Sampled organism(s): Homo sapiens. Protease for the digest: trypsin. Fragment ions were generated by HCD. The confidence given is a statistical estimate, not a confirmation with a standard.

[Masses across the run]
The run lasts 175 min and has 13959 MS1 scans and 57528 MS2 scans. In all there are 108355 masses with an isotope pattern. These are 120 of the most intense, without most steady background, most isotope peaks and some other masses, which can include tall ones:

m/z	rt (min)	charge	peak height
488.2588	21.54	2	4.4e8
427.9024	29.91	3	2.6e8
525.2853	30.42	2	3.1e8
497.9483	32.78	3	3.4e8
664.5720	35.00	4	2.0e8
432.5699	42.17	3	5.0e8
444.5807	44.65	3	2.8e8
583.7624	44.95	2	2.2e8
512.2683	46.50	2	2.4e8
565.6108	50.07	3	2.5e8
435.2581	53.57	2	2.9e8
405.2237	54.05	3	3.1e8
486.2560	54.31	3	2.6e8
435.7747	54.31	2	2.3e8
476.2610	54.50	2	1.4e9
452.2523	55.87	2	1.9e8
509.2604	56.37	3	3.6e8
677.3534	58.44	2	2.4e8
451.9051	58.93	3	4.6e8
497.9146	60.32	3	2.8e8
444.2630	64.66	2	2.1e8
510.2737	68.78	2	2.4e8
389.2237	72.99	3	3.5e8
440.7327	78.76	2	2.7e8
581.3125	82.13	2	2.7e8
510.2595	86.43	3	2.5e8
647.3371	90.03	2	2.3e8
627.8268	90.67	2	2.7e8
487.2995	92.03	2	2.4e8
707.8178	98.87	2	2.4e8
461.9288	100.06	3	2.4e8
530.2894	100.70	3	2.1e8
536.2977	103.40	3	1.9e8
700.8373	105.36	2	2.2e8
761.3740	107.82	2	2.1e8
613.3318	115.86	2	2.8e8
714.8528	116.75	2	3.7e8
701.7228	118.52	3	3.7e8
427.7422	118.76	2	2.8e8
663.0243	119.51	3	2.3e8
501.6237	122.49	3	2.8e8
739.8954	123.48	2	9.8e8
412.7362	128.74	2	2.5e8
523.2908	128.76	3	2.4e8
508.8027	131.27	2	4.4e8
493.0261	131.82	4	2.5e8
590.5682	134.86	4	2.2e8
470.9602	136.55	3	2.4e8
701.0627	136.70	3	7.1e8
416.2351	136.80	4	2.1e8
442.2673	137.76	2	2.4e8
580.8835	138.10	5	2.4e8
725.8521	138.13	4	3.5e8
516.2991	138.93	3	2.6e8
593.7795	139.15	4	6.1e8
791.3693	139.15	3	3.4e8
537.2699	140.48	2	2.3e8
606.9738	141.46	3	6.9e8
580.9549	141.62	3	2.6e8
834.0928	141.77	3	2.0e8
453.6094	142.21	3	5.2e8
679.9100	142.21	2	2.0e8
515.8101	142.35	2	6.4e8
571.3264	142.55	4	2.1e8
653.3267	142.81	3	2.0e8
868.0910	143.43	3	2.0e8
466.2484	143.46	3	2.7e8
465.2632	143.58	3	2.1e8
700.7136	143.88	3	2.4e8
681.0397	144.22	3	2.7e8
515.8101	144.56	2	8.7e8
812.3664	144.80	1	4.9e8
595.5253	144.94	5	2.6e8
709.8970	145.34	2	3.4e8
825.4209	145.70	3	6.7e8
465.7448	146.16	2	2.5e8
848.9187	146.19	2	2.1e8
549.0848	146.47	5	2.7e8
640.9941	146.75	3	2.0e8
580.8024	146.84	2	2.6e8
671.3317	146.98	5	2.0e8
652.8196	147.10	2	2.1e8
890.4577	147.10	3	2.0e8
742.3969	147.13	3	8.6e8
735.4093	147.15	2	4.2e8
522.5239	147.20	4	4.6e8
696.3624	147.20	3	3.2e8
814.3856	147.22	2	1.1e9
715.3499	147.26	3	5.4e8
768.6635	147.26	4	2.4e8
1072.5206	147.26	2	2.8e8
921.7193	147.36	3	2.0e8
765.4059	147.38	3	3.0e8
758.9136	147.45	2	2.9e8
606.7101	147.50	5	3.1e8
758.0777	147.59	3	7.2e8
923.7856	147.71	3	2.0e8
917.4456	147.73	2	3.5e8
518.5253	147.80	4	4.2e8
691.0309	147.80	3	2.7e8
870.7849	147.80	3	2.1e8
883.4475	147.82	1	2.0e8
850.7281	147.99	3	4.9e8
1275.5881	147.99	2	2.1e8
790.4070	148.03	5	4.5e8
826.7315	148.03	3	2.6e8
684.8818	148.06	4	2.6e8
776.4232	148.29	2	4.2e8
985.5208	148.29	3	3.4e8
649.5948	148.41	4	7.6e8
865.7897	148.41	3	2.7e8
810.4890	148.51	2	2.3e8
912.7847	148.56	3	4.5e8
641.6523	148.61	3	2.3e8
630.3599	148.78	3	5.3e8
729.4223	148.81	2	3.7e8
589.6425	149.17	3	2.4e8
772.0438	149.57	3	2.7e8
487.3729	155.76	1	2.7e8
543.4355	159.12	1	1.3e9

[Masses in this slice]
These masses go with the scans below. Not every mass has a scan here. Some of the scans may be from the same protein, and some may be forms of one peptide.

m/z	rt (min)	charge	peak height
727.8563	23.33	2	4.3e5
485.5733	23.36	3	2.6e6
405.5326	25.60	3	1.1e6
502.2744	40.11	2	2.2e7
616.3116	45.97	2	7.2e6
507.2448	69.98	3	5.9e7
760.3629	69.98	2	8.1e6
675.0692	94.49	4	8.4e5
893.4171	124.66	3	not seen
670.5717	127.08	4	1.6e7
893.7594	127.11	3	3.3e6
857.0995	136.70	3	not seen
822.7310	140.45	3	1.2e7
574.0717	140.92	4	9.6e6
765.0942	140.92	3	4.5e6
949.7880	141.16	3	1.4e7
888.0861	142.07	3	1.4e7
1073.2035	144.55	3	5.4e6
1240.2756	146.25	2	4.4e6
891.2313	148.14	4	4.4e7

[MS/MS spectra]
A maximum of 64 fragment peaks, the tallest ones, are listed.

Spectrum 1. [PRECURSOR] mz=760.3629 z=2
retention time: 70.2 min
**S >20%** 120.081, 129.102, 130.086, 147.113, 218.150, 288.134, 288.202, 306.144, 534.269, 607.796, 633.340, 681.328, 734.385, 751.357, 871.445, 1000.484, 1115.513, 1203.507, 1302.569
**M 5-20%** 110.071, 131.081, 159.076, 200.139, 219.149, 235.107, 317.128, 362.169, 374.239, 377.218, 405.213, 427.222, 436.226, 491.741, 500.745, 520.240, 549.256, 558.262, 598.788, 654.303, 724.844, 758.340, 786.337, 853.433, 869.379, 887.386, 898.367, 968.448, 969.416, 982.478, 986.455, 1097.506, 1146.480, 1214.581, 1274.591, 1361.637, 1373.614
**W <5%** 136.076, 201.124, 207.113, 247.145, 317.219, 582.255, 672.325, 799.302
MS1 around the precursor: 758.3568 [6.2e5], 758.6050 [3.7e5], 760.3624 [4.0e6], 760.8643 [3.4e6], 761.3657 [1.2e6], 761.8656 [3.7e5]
Peptide call: ASFVDEHTVC(cam)GVAK
Conf.: near certain, 99%
Fragment ions: imm H 110.07; imm F 120.08; y1-H2O+ 129.10; y1-NH3+ 130.09; a2+ 131.08; y1+ 147.11; b2+ 159.08; y2-H2O+ 200.14; y2-NH3+ 201.12; internal-SF-CO 207.11; y2+ 218.15; internal-FV-CO 219.15; internal-SF 235.11; internal-FV 247.15; b3-H2O+ 288.13; b3+ 306.14; internal-VC(cam)G 317.13; y3+ 317.22; internal-FVD 362.17; y4+ 374.24; a4+ 377.22; b4+ 405.21; y8-H2O++ 427.22; y8++ 436.23; y9-H2O++ 491.74; y9++ 500.75; b5+ 520.24; y5+ 534.27; y10-H2O++ 549.26; y10++ 558.26; y11-H2O++ 598.79; y11++ 607.80; y6+ 633.34; y12-H2O++ 672.33; y12++ 681.33; y13++ 724.84; y7+ 734.39; prec-H2O++ 751.36; b7+ 786.34; y8-H2O+ 853.43; b8-H2O+ 869.38; y8+ 871.45; b8+ 887.39; b9-H2O+ 968.45; y9-H2O+ 982.48; b9+ 986.46; y9+ 1000.48; y10-H2O+ 1097.51; y10+ 1115.51; b10+ 1146.48; b11+ 1203.51; y11+ 1214.58; b12+ 1302.57; y12+ 1361.64; b13+ 1373.61

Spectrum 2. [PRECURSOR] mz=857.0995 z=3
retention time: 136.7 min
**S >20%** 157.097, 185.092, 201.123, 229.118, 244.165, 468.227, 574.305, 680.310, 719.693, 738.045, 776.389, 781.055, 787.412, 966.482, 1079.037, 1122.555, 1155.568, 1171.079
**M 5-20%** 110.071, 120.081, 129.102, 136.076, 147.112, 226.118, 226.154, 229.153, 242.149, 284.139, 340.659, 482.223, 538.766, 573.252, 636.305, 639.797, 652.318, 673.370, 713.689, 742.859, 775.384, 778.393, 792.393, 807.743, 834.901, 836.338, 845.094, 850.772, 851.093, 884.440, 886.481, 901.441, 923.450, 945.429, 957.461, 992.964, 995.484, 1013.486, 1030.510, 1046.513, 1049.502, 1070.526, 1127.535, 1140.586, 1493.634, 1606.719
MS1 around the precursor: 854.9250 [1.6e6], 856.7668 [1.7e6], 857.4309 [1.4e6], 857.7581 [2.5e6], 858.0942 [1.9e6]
Peptide call: VEPSPQGTRWGLGGTC(cam)VNVGC(cam)IPK
Conf.: very likely, 90%
Fragment ions: y1-H2O+ 129.10; y1+ 147.11; a2+ 201.12; y2-H2O+ 226.15; b2+ 229.12; y2+ 244.17; y5+ 574.31; y6+ 673.37; y22+++ 781.06; y7+ 787.41; prec-H2O+++ 851.09; y8+ 886.48; y18++ 966.48; y19++ 1030.51; y9+ 1046.51; y20-NH3++ 1070.53; y20++ 1079.04; y21++ 1122.56; y22++ 1171.08

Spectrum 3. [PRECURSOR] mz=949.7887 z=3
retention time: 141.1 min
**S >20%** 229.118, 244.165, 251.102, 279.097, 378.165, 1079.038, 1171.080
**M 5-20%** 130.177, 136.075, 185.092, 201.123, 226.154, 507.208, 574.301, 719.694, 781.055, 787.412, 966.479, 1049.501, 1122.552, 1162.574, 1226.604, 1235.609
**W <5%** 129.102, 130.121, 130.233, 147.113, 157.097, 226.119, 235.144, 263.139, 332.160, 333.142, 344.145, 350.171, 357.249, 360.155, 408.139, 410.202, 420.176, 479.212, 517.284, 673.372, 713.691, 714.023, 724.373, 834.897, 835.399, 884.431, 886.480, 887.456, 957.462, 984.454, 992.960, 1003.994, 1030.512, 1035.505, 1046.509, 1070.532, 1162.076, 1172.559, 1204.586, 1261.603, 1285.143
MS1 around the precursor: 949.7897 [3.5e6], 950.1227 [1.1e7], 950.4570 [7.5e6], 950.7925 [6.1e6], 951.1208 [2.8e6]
Relative to scan 2, this peptide measures about 278.07 Da heavier. The peaks in common include that scan's y7+, y8+, y9+, y18++, y19++, y20++, y21++ and y22++.
Peptide call: DYVEPSPQGTRWGLGGTC(cam)VNVGC(cam)IPK
Conf.: near certain, 99%
Fragment ions: y1-H2O+ 129.10; imm Y 136.08; y1+ 147.11; internal-VG 157.10; internal-PS 185.09; internal-VE-CO 201.12; internal-PQ 226.12; y2-H2O+ 226.15; internal-VE 229.12; internal-YV-CO 235.14; y2+ 244.17; a2+ 251.10; internal-YV 263.14; b2+ 279.10; a3+ 350.17; y3+ 357.25; b3-H2O+ 360.16; b3+ 378.17; internal-PSPQ 410.20; a4+ 479.21; b4+ 507.21; y4+ 517.28; y5+ 574.30; y6+ 673.37; y7+ 787.41; y8+ 886.48; y18++ 966.48; y19++ 1030.51; y9+ 1046.51; y20-NH3++ 1070.53; y20++ 1079.04; y21++ 1122.55; y22-H2O++ 1162.08; y22-NH3++ 1162.57; y22++ 1171.08; y11+ 1204.59; y23-H2O++ 1226.60; y23++ 1235.61; y12+ 1261.60; y24++ 1285.14

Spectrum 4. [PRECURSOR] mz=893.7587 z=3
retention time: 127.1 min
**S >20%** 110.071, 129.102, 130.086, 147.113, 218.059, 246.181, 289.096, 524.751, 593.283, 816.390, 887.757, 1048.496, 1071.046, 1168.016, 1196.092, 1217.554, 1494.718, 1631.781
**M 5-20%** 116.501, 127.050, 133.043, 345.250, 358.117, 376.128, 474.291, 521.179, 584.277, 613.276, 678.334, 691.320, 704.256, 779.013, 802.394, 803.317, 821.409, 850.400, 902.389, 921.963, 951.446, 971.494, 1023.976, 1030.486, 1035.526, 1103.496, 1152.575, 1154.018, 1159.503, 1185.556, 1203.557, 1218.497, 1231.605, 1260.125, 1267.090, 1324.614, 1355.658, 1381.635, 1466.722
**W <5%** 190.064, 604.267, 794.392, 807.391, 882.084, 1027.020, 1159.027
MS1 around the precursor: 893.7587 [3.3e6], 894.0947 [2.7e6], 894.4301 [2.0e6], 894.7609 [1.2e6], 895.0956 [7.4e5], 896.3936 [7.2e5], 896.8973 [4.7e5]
Peptide call: C(cam)GASYAQVMRTVGIHPTC(cam)SEEVVK
Conf.: near certain, 99%
Fragment ions: imm H 110.07; y1-H2O+ 129.10; y1-NH3+ 130.09; a1+ 133.04; y1+ 147.11; a2+ 190.06; b2+ 218.06; y2+ 246.18; b3+ 289.10; y3+ 345.25; b4-H2O+ 358.12; b4+ 376.13; y4+ 474.29; b5-H2O+ 521.18; y9++ 524.75; y10-H2O++ 584.28; y10++ 593.28; b11-H2O++ 604.27; b11++ 613.28; y12++ 678.33; b13++ 691.32; internal-PTC(cam)SEE 704.26; b15-H2O++ 807.39; b15++ 816.39; y22+++ 821.41; y7+ 850.40; prec-H2O+++ 887.76; y16++ 921.96; y8+ 951.45; y17++ 971.49; y18-NH3++ 1027.02; y9-H2O+ 1030.49; y18++ 1035.53; y9+ 1048.50; y19++ 1071.05; b20++ 1103.50; y20++ 1152.58; b21-NH3++ 1159.50; b21++ 1168.02; y10+ 1185.56; y21++ 1196.09; b22++ 1217.55; y22++ 1231.61; y23++ 1260.13; b23++ 1267.09; b12+ 1324.61; y12+ 1355.66; b13+ 1381.64; a14+ 1466.72; b14+ 1494.72; b15+ 1631.78

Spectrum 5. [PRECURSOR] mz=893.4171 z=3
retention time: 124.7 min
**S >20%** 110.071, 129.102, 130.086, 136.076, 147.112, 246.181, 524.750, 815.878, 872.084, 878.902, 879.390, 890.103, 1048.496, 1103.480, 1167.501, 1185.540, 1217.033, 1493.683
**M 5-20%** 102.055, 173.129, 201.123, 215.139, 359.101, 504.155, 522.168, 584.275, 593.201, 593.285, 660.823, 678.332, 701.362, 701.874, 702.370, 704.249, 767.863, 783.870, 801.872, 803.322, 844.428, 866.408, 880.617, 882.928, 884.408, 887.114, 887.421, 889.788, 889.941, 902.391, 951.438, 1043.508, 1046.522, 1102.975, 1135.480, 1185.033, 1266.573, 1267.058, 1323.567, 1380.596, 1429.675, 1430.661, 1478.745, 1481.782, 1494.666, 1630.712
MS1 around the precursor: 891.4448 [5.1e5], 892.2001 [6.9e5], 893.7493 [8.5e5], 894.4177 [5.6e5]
Relative to scan 4, this peptide measures about 1.02 Da lighter. Shared peaks include that scan's y1+, y2+, y8+, y9+, y9++, y10+, y10++ and y12++. Moved by the same mass, divided by the ion's charge: that scan's b12+ to 1323.57, b13+ to 1380.60, b14+ to 1493.68, b15++ to 815.88, b20++ to 1102.98.
Peptide call: C(pyrocam)GASYAQVM(ox)RTVGIHPTC(cam)SEEVVK
Conf.: likely, 70%
Fragment ions: imm E 102.06; imm H 110.07; y1-H2O+ 129.10; y1-NH3+ 130.09; imm Y 136.08; y1+ 147.11; y3++ 173.13; internal-TV 201.12; y2+ 246.18; b4+ 359.10; b5-H2O+ 504.16; b5+ 522.17; y9++ 524.75; y10-H2O++ 584.28; b6+ 593.20; y10++ 593.29; y12++ 678.33; internal-PTC(cam)SEE 704.25; b15++ 815.88; prec-CH4SO+++ 872.08; prec-H2O+++ 887.42; y8+ 951.44; y18++ 1043.51; y9+ 1048.50; b20++ 1102.98; b20++ 13C 1103.48; b21++ 1167.50; y10+ 1185.54; b22++ 1217.03; b23++ 1266.57; b12+ 1323.57; b13+ 1380.60; b14+ 1493.68

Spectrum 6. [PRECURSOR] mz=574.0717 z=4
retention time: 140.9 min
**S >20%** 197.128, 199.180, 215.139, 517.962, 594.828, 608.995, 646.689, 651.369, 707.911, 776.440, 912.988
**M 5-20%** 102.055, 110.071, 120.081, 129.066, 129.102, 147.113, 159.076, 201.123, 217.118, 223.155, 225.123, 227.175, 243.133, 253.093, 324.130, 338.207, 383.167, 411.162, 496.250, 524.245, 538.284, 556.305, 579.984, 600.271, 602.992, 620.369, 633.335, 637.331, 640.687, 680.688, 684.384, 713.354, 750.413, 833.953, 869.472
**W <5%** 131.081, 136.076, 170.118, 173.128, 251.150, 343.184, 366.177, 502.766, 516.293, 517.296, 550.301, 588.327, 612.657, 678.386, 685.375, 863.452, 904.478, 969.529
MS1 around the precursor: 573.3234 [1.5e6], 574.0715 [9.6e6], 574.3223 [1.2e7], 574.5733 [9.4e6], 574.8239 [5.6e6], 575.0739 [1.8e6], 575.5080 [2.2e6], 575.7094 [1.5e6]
Peptide call: EILLSADHIIIATGGRPRYPT
Conf.: near certain, 99%
Fragment ions: a1+ 102.06; imm H 110.07; internal-SA-CO 131.08; imm Y 136.08; internal-SA 159.08; internal-LS-CO 173.13; internal-IL-CO 199.18; internal-LS 201.12; a2+ 215.14; y2+ 217.12; internal-HI-CO 223.16; b2-H2O+ 225.12; internal-IL 227.18; b2+ 243.13; internal-HI 251.15; internal-DH 253.09; internal-ADH 324.13; b3-H2O+ 338.21; internal-DHI 366.18; internal-SADH 411.16; y9++ 502.77; y14+++ 517.96; y10++ 538.28; y15+++ 556.31; y16+++ 579.98; y11++ 594.83; y17+++ 609.00; y5+ 633.34; y18+++ 646.69; y12++ 651.37; y19+++ 684.38; y13++ 707.91; y14++ 776.44; y15++ 833.95; y16++ 869.47; y17-NH3++ 904.48; y17++ 912.99; y18++ 969.53

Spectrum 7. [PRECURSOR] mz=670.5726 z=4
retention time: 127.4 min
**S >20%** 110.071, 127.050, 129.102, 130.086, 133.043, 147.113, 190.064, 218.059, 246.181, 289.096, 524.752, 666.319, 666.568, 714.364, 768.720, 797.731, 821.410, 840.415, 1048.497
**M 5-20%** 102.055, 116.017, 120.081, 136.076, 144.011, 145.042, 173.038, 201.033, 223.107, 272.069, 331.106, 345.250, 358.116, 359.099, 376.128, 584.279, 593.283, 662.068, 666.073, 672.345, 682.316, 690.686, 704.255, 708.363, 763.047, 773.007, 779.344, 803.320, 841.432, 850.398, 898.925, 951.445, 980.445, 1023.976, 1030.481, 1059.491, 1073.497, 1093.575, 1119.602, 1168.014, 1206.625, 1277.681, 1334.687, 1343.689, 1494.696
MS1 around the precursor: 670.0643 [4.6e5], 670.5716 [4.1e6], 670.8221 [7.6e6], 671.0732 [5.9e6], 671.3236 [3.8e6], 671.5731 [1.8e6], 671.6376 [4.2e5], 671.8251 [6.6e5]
Same neutral mass as scan 4, in a different charge state and at about the same time. Recurring here: that scan's y2+, y3+, y7+, y8+, y9+, y9++, y10++ and y22+++.
Peptide call: C(cam)GASYAQVMRTVGIHPTC(cam)SEEVVK
Conf.: near certain, 99%
Fragment ions: imm E 102.06; imm H 110.07; y1-H2O+ 129.10; y1-NH3+ 130.09; a1+ 133.04; imm Y 136.08; y1+ 147.11; a2+ 190.06; b2+ 218.06; y2+ 246.18; b3+ 289.10; y3+ 345.25; b4-H2O+ 358.12; b4+ 376.13; y9++ 524.75; y10-H2O++ 584.28; y10++ 593.28; prec-H2O++++ 666.07; prec-NH3++++ 666.32; prec-NH3++++ 13C 666.57; b13-H2O++ 682.32; y18+++ 690.69; internal-PTC(cam)SEE 704.26; y19+++ 714.36; y20+++ 768.72; y21+++ 797.73; y22+++ 821.41; y23+++ 840.42; y7+ 850.40; y8+ 951.45; y9-H2O+ 1030.48; y9+ 1048.50; b21++ 1168.01

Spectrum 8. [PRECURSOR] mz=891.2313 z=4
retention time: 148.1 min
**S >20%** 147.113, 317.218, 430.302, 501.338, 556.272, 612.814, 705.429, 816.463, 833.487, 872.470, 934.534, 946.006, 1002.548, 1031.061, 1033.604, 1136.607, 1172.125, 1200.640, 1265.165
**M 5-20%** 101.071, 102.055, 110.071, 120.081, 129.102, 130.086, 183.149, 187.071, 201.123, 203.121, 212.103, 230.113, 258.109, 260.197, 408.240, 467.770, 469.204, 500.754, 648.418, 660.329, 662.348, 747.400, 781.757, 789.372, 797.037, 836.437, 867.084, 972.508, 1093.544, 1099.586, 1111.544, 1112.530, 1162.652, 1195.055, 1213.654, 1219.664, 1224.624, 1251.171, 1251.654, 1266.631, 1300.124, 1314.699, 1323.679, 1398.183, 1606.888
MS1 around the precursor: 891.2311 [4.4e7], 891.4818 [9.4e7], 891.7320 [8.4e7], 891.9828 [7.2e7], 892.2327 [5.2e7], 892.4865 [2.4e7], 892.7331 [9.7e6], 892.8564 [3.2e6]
Peptide call: MVC(cam)LREPPQLVLGLHFLGPNAGEVTQGFALGIK
Conf.: near certain, 99%
Fragment ions: imm Q 101.07; imm E 102.06; imm H 110.07; imm F 120.08; y1-H2O+ 129.10; y1-NH3+ 130.09; y1+ 147.11; internal-GE 187.07; internal-VT 201.12; a2+ 203.12; internal-PN 212.10; internal-TQ 230.11; internal-AGE 258.11; y2+ 260.20; y3+ 317.22; y4+ 430.30; y9++ 467.77; internal-PNAGE 469.20; y5+ 501.34; b9++ 556.27; b10++ 612.81; b5+ 660.33; b11++ 662.35; y7+ 705.43; b13++ 747.40; b21+++ 781.76; b6+ 789.37; y8-NH3+ 816.46; y8+ 833.49; b15++ 872.47; y9+ 934.53; b16++ 946.01; b17++ 1002.55; b18++ 1031.06; y10+ 1033.60; b9+ 1111.54; b20++ 1136.61; y11+ 1162.65; b21++ 1172.13; b22++ 1200.64; y12+ 1219.66; b10+ 1224.62; b23++ 1265.17; b24++ 1314.70; b11+ 1323.68; b14+ 1606.89

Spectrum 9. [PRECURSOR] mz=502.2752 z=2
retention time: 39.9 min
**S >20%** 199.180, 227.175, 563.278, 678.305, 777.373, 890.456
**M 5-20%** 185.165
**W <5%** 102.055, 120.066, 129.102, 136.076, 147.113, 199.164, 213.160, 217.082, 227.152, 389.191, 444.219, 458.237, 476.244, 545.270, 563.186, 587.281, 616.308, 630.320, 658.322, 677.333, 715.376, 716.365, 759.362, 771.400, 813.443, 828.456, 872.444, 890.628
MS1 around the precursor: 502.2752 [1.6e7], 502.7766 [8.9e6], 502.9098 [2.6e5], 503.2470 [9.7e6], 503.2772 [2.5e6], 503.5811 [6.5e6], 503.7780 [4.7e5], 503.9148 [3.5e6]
Peptide call: ILVDSREAT
Conf.: near certain, 99%
Fragment ions: y1-H2O+ 102.06; y1+ 120.07; internal-LV-CO 185.17; a2+ 199.18; internal-LV 213.16; b2+ 227.18; y7++ 389.19; internal-SREA 444.22; y4-H2O+ 458.24; y4+ 476.24; y5-H2O+ 545.27; y5+ 563.28; y6+ 678.31; y7-H2O+ 759.36; y7+ 777.37; b7+ 813.44; y8-H2O+ 872.44; y8+ 890.46

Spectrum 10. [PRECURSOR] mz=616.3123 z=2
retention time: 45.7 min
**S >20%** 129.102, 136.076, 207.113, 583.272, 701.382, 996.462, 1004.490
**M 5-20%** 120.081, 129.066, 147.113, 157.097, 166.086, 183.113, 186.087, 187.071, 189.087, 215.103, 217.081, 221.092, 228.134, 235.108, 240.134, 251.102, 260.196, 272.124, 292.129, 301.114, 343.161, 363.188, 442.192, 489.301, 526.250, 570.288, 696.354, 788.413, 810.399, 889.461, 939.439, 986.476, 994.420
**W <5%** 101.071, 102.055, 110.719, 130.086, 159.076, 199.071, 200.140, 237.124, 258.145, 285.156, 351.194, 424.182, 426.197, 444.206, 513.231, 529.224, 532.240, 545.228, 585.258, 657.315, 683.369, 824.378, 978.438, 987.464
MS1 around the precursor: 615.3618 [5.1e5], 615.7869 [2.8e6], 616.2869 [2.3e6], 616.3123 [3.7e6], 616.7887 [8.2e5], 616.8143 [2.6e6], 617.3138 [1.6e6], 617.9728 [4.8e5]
Peptide call: AGVDTSPDTQKI
Conf.: near certain, 99%
Fragment ions: a2+ 101.07; b2+ 129.07; a3+ 200.14; b3+ 228.13; y2+ 260.20; internal-GVD 272.12; b4+ 343.16; y6++ 351.19; b5-H2O+ 426.20; internal-PDTQ 442.19; b5+ 444.21; y4+ 489.30; b6-H2O+ 513.23; internal-PDTQK 570.29; y6-H2O+ 683.37; y6+ 701.38; y7+ 788.41; y8+ 889.46; y9-H2O+ 986.48; y9-NH3+ 987.46; y9+ 1004.49

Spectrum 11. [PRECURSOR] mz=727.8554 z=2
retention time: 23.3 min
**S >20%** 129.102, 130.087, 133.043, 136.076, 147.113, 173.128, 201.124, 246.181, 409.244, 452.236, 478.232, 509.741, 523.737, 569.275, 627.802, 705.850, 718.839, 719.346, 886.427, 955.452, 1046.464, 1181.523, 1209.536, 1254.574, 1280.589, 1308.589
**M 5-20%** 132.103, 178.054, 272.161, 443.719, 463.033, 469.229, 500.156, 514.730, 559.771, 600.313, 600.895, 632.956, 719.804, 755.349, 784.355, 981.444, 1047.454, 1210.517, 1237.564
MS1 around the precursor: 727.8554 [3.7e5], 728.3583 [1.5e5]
Peptide call: TVAGRDASQC(cam)YVK
Conf.: near certain, 99%
Fragment ions: y1-H2O+ 129.10; y1-NH3+ 130.09; imm C(cam) 133.04; imm Y 136.08; y1+ 147.11; a2+ 173.13; b2+ 201.12; y2+ 246.18; b3+ 272.16; y3+ 409.24; b9++ 443.72; b10-H2O++ 514.73; b10++ 523.74; y4+ 569.28; b6+ 600.31; y11++ 627.80; prec-H2O++ 718.84; prec-NH3++ 719.35; y6+ 784.36; b9+ 886.43; b10+ 1046.46; b11+ 1209.54; y11-NH3+ 1237.56; y11+ 1254.57; b12+ 1308.59

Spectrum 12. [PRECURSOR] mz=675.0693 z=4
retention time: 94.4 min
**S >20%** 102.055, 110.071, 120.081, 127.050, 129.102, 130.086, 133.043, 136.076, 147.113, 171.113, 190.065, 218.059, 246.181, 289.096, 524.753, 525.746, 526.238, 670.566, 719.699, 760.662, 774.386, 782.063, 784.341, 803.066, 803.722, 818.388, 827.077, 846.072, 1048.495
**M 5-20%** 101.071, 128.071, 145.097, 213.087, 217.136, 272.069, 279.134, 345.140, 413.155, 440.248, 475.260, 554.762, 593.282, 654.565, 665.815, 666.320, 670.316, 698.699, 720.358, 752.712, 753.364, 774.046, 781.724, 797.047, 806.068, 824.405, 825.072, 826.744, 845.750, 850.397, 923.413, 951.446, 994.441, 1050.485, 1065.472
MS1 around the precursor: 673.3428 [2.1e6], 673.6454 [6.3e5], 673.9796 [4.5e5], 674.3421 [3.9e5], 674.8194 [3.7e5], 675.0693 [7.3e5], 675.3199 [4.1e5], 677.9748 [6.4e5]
Peptide call: C(cam)GASYAQVM(ox)RTVGIHPTC(cam)SEEVVK selected as M+2
Conf.: likely, 75%
Lower-ranked matches: C(cam)GASYAQ(deam)VM(ox)RTVGIHPTC(cam)SEEVVK selected as M+1 - long shot, 20%
Fragment ions under the best match: imm Q 101.07; imm E 102.06; imm H 110.07; y1-H2O+ 129.10; y1-NH3+ 130.09; a1+ 133.04; imm Y 136.08; y1+ 147.11; internal-GI 171.11; a2+ 190.07; b2+ 218.06; y2+ 246.18; b3+ 289.10; y9++ 524.75; y10++ 593.28; prec-NH3++++ 670.32; prec-NH3++++ 13C 670.57; y19+++ 719.70; y20+++ 774.05; y20+++ 13C 774.39; b21+++ 784.34; y21+++ 803.07; y22+++ 826.74; y22+++ 13C 827.08; y23+++ 845.75; y7+ 850.40; y8+ 951.45; b18-H2O++ 994.44; y9+ 1048.50

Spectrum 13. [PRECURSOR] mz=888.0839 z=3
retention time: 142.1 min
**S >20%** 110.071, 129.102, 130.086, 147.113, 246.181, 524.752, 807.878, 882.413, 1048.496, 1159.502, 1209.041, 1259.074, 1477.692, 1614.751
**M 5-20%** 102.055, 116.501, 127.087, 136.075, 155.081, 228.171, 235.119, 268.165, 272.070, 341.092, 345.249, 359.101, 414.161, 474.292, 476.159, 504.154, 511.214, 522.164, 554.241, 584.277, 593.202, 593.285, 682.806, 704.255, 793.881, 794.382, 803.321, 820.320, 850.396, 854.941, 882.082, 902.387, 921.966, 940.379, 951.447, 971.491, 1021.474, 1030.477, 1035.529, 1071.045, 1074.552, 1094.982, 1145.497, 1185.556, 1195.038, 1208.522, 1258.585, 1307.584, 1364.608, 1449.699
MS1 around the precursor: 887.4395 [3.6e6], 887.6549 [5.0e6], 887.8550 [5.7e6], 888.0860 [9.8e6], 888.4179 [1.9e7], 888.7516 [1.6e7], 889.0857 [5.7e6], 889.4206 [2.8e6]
Against scan 4, the neutral mass is about 17.02 Da lighter. The peaks in common include that scan's y9+, y9++, y10+, y10++, y16++, y17++, y18++ and y19++. Shifted by that mass, divided by the ion's charge: that scan's b3+ to 272.07, b4+ to 359.10, b12+ to 1307.58, b13+ to 1364.61, b13++ to 682.81.
Peptide call: C(pyrocam)GASYAQVMRTVGIHPTC(cam)SEEVVK
Conf.: likely, 70%
Fragment ions: imm E 102.06; imm H 110.07; y1-H2O+ 129.10; y1-NH3+ 130.09; imm Y 136.08; y1+ 147.11; y2-H2O+ 228.17; internal-HP 235.12; y2+ 246.18; b3+ 272.07; b4-H2O+ 341.09; y3+ 345.25; b4+ 359.10; y4+ 474.29; b5-H2O+ 504.15; b5+ 522.16; y9++ 524.75; b10++ 554.24; y10-H2O++ 584.28; b6+ 593.20; y10++ 593.29; b13++ 682.81; internal-PTC(cam)SEE 704.26; b15++ 807.88; y7+ 850.40; prec-H2O+++ 882.08; prec-NH3+++ 882.41; y16++ 921.97; y8+ 951.45; y17++ 971.49; y18++ 1035.53; y9+ 1048.50; y19++ 1071.05; b20++ 1094.98; b21++ 1159.50; y10+ 1185.56; b11+ 1208.52; b22++ 1209.04; b12+ 1307.58; b13+ 1364.61; a14+ 1449.70; b14+ 1477.69; b15+ 1614.75

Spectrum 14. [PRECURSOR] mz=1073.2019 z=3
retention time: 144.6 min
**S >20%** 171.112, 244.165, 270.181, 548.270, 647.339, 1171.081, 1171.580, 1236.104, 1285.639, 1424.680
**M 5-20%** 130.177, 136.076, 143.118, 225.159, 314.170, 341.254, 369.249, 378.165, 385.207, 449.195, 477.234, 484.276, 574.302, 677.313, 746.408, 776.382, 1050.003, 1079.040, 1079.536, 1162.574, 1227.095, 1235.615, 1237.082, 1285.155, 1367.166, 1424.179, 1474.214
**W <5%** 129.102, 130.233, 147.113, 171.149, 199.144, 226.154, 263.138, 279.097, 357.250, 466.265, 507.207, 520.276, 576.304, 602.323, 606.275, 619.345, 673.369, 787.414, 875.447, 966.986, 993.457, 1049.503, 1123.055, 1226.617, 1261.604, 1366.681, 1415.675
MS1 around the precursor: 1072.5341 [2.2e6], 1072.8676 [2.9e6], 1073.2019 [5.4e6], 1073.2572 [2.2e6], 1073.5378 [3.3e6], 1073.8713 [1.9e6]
Peptide call: VAVVDYVEPSPQ(deam)GTRWGLGGTC(cam)VNVGC(cam)IPK selected as M+1
Conf.: toss-up, 45%
Lower-ranked matches: VAVVDYVEPSPQGTRWGLGGTC(cam)VNVGC(cam)IPK selected as M+2 - long shot, 30%; VAVVDYVEPSPQGTRWGLGGTC(cam)VN(deam)VGC(cam)IPK selected as M+1 - long shot, 10%
Fragment ions under the best match: y1-H2O+ 129.10; imm Y 136.08; a2+ 143.12; y1+ 147.11; b2+ 171.11; internal-VV-CO 171.15; internal-VV 199.14; y2-H2O+ 226.15; y2+ 244.17; internal-YV 263.14; b3+ 270.18; internal-DY 279.10; internal-VVD 314.17; a4+ 341.25; y3+ 357.25; b4+ 369.25; internal-VDY 378.17; internal-AVVD 385.21; b5-H2O+ 466.27; internal-VVDY 477.23; b5+ 484.28; internal-DYVE 507.21; y5+ 574.30; a6+ 619.35; b6+ 647.34; y6+ 673.37; b7+ 746.41; y7+ 787.41; b8+ 875.45; y20++ 1079.54; y21++ 1123.06; y22-H2O++ 1162.57; y22++ 1171.58; y23-H2O++ 1227.10; y23++ 1236.10; y12+ 1261.60; b12+ 1285.64; y25++ 1367.17; y26-H2O++ 1415.68; y26++ 1424.68; y27++ 1474.21

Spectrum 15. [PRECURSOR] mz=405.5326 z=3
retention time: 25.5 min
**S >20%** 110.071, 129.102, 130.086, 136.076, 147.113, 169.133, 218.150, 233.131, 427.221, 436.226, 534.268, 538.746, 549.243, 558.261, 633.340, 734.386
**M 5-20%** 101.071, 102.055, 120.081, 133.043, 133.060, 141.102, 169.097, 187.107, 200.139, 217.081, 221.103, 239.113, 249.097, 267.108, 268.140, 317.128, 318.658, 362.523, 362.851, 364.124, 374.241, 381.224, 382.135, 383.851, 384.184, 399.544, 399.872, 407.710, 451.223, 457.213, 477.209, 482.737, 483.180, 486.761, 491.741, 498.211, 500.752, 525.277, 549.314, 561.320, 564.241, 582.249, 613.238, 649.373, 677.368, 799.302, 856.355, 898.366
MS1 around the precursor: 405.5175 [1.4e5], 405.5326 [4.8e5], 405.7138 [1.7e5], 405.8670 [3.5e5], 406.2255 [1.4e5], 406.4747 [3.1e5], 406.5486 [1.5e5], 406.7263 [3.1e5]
Compared with scan 1, this peptide measures about 305.14 Da lighter. Recurring here: scan 1's y2+, y4+, y5+, y6+, y7+, y8++, y9++ and y10++. Moved by the same mass: that scan's b8+ to 582.25 (b5+ here), b11+ to 898.37 (b8+ here).
Peptide call: VDEHTVC(cam)GVAK
Conf.: near certain, 99%
Fragment ions: imm E 102.06; imm H 110.07; y1-H2O+ 129.10; y1-NH3+ 130.09; imm C(cam) 133.04; y1+ 147.11; a2+ 187.11; y2-H2O+ 200.14; y2+ 218.15; internal-HT-H2O 221.10; internal-HT 239.11; internal-EH-H2O 249.10; internal-EH 267.11; internal-VC(cam)G 317.13; internal-DEH-H2O 364.12; y4+ 374.24; internal-DEH 382.14; y8-H2O++ 427.22; y8++ 436.23; internal-DEHT 483.18; y9-H2O++ 491.74; internal-HTVC(cam) 498.21; y9++ 500.75; y5+ 534.27; y10++ 558.26; b5-H2O+ 564.24; b5+ 582.25; y6+ 633.34; y7+ 734.39; b8+ 898.37

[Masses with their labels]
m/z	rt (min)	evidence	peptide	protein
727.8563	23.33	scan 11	TVAGRDASQC(cam)YVK	TXNRD2
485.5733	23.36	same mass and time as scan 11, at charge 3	TVAGRDASQC(cam)YVK	TXNRD2
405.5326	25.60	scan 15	VDEHTVC(cam)GVAK	TXNRD2
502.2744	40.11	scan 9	ILVDSREAT	TXNRD2
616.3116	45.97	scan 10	AGVDTSPDTQKI	TXNRD2
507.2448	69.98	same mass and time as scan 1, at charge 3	ASFVDEHTVC(cam)GVAK	TXNRD2
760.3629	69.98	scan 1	ASFVDEHTVC(cam)GVAK	TXNRD2
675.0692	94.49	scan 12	C(cam)GASYAQVM(ox)RTVGIHPTC(cam)SEEVVK selected as M+2 (uncertain)	TXNRD2
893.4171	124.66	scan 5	C(pyrocam)GASYAQVM(ox)RTVGIHPTC(cam)SEEVVK (uncertain)	TXNRD2, if the peptide is right
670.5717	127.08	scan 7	C(cam)GASYAQVMRTVGIHPTC(cam)SEEVVK	TXNRD2
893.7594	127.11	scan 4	C(cam)GASYAQVMRTVGIHPTC(cam)SEEVVK	TXNRD2
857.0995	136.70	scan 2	VEPSPQGTRWGLGGTC(cam)VNVGC(cam)IPK	TXNRD2
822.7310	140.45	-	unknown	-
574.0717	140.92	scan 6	EILLSADHIIIATGGRPRYPT	TXNRD2
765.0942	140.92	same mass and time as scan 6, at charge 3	EILLSADHIIIATGGRPRYPT	TXNRD2
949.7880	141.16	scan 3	DYVEPSPQGTRWGLGGTC(cam)VNVGC(cam)IPK	TXNRD2
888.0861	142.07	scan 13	C(pyrocam)GASYAQVMRTVGIHPTC(cam)SEEVVK (uncertain)	TXNRD2, if the peptide is right
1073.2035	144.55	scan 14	VAVVDYVEPSPQ(deam)GTRWGLGGTC(cam)VNVGC(cam)IPK selected as M+1 (uncertain)	TXNRD2
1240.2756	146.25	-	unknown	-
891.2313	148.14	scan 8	MVC(cam)LREPPQLVLGLHFLGPNAGEVTQGFALGIK	TXNRD2

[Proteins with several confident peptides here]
- Scans 1, 2, 3, 4, 6, 7, 8, 9, 10, 11, 12, 14 and 15: 11 peptides of Thioredoxin reductase 2, mitochondrial (TXNRD2, Q9NNW7). These scans cover residues 65-94, 159-172, 176-196, 330-349 and 437-506 of its 524 residues. Scans 5 and 13 may belong here too.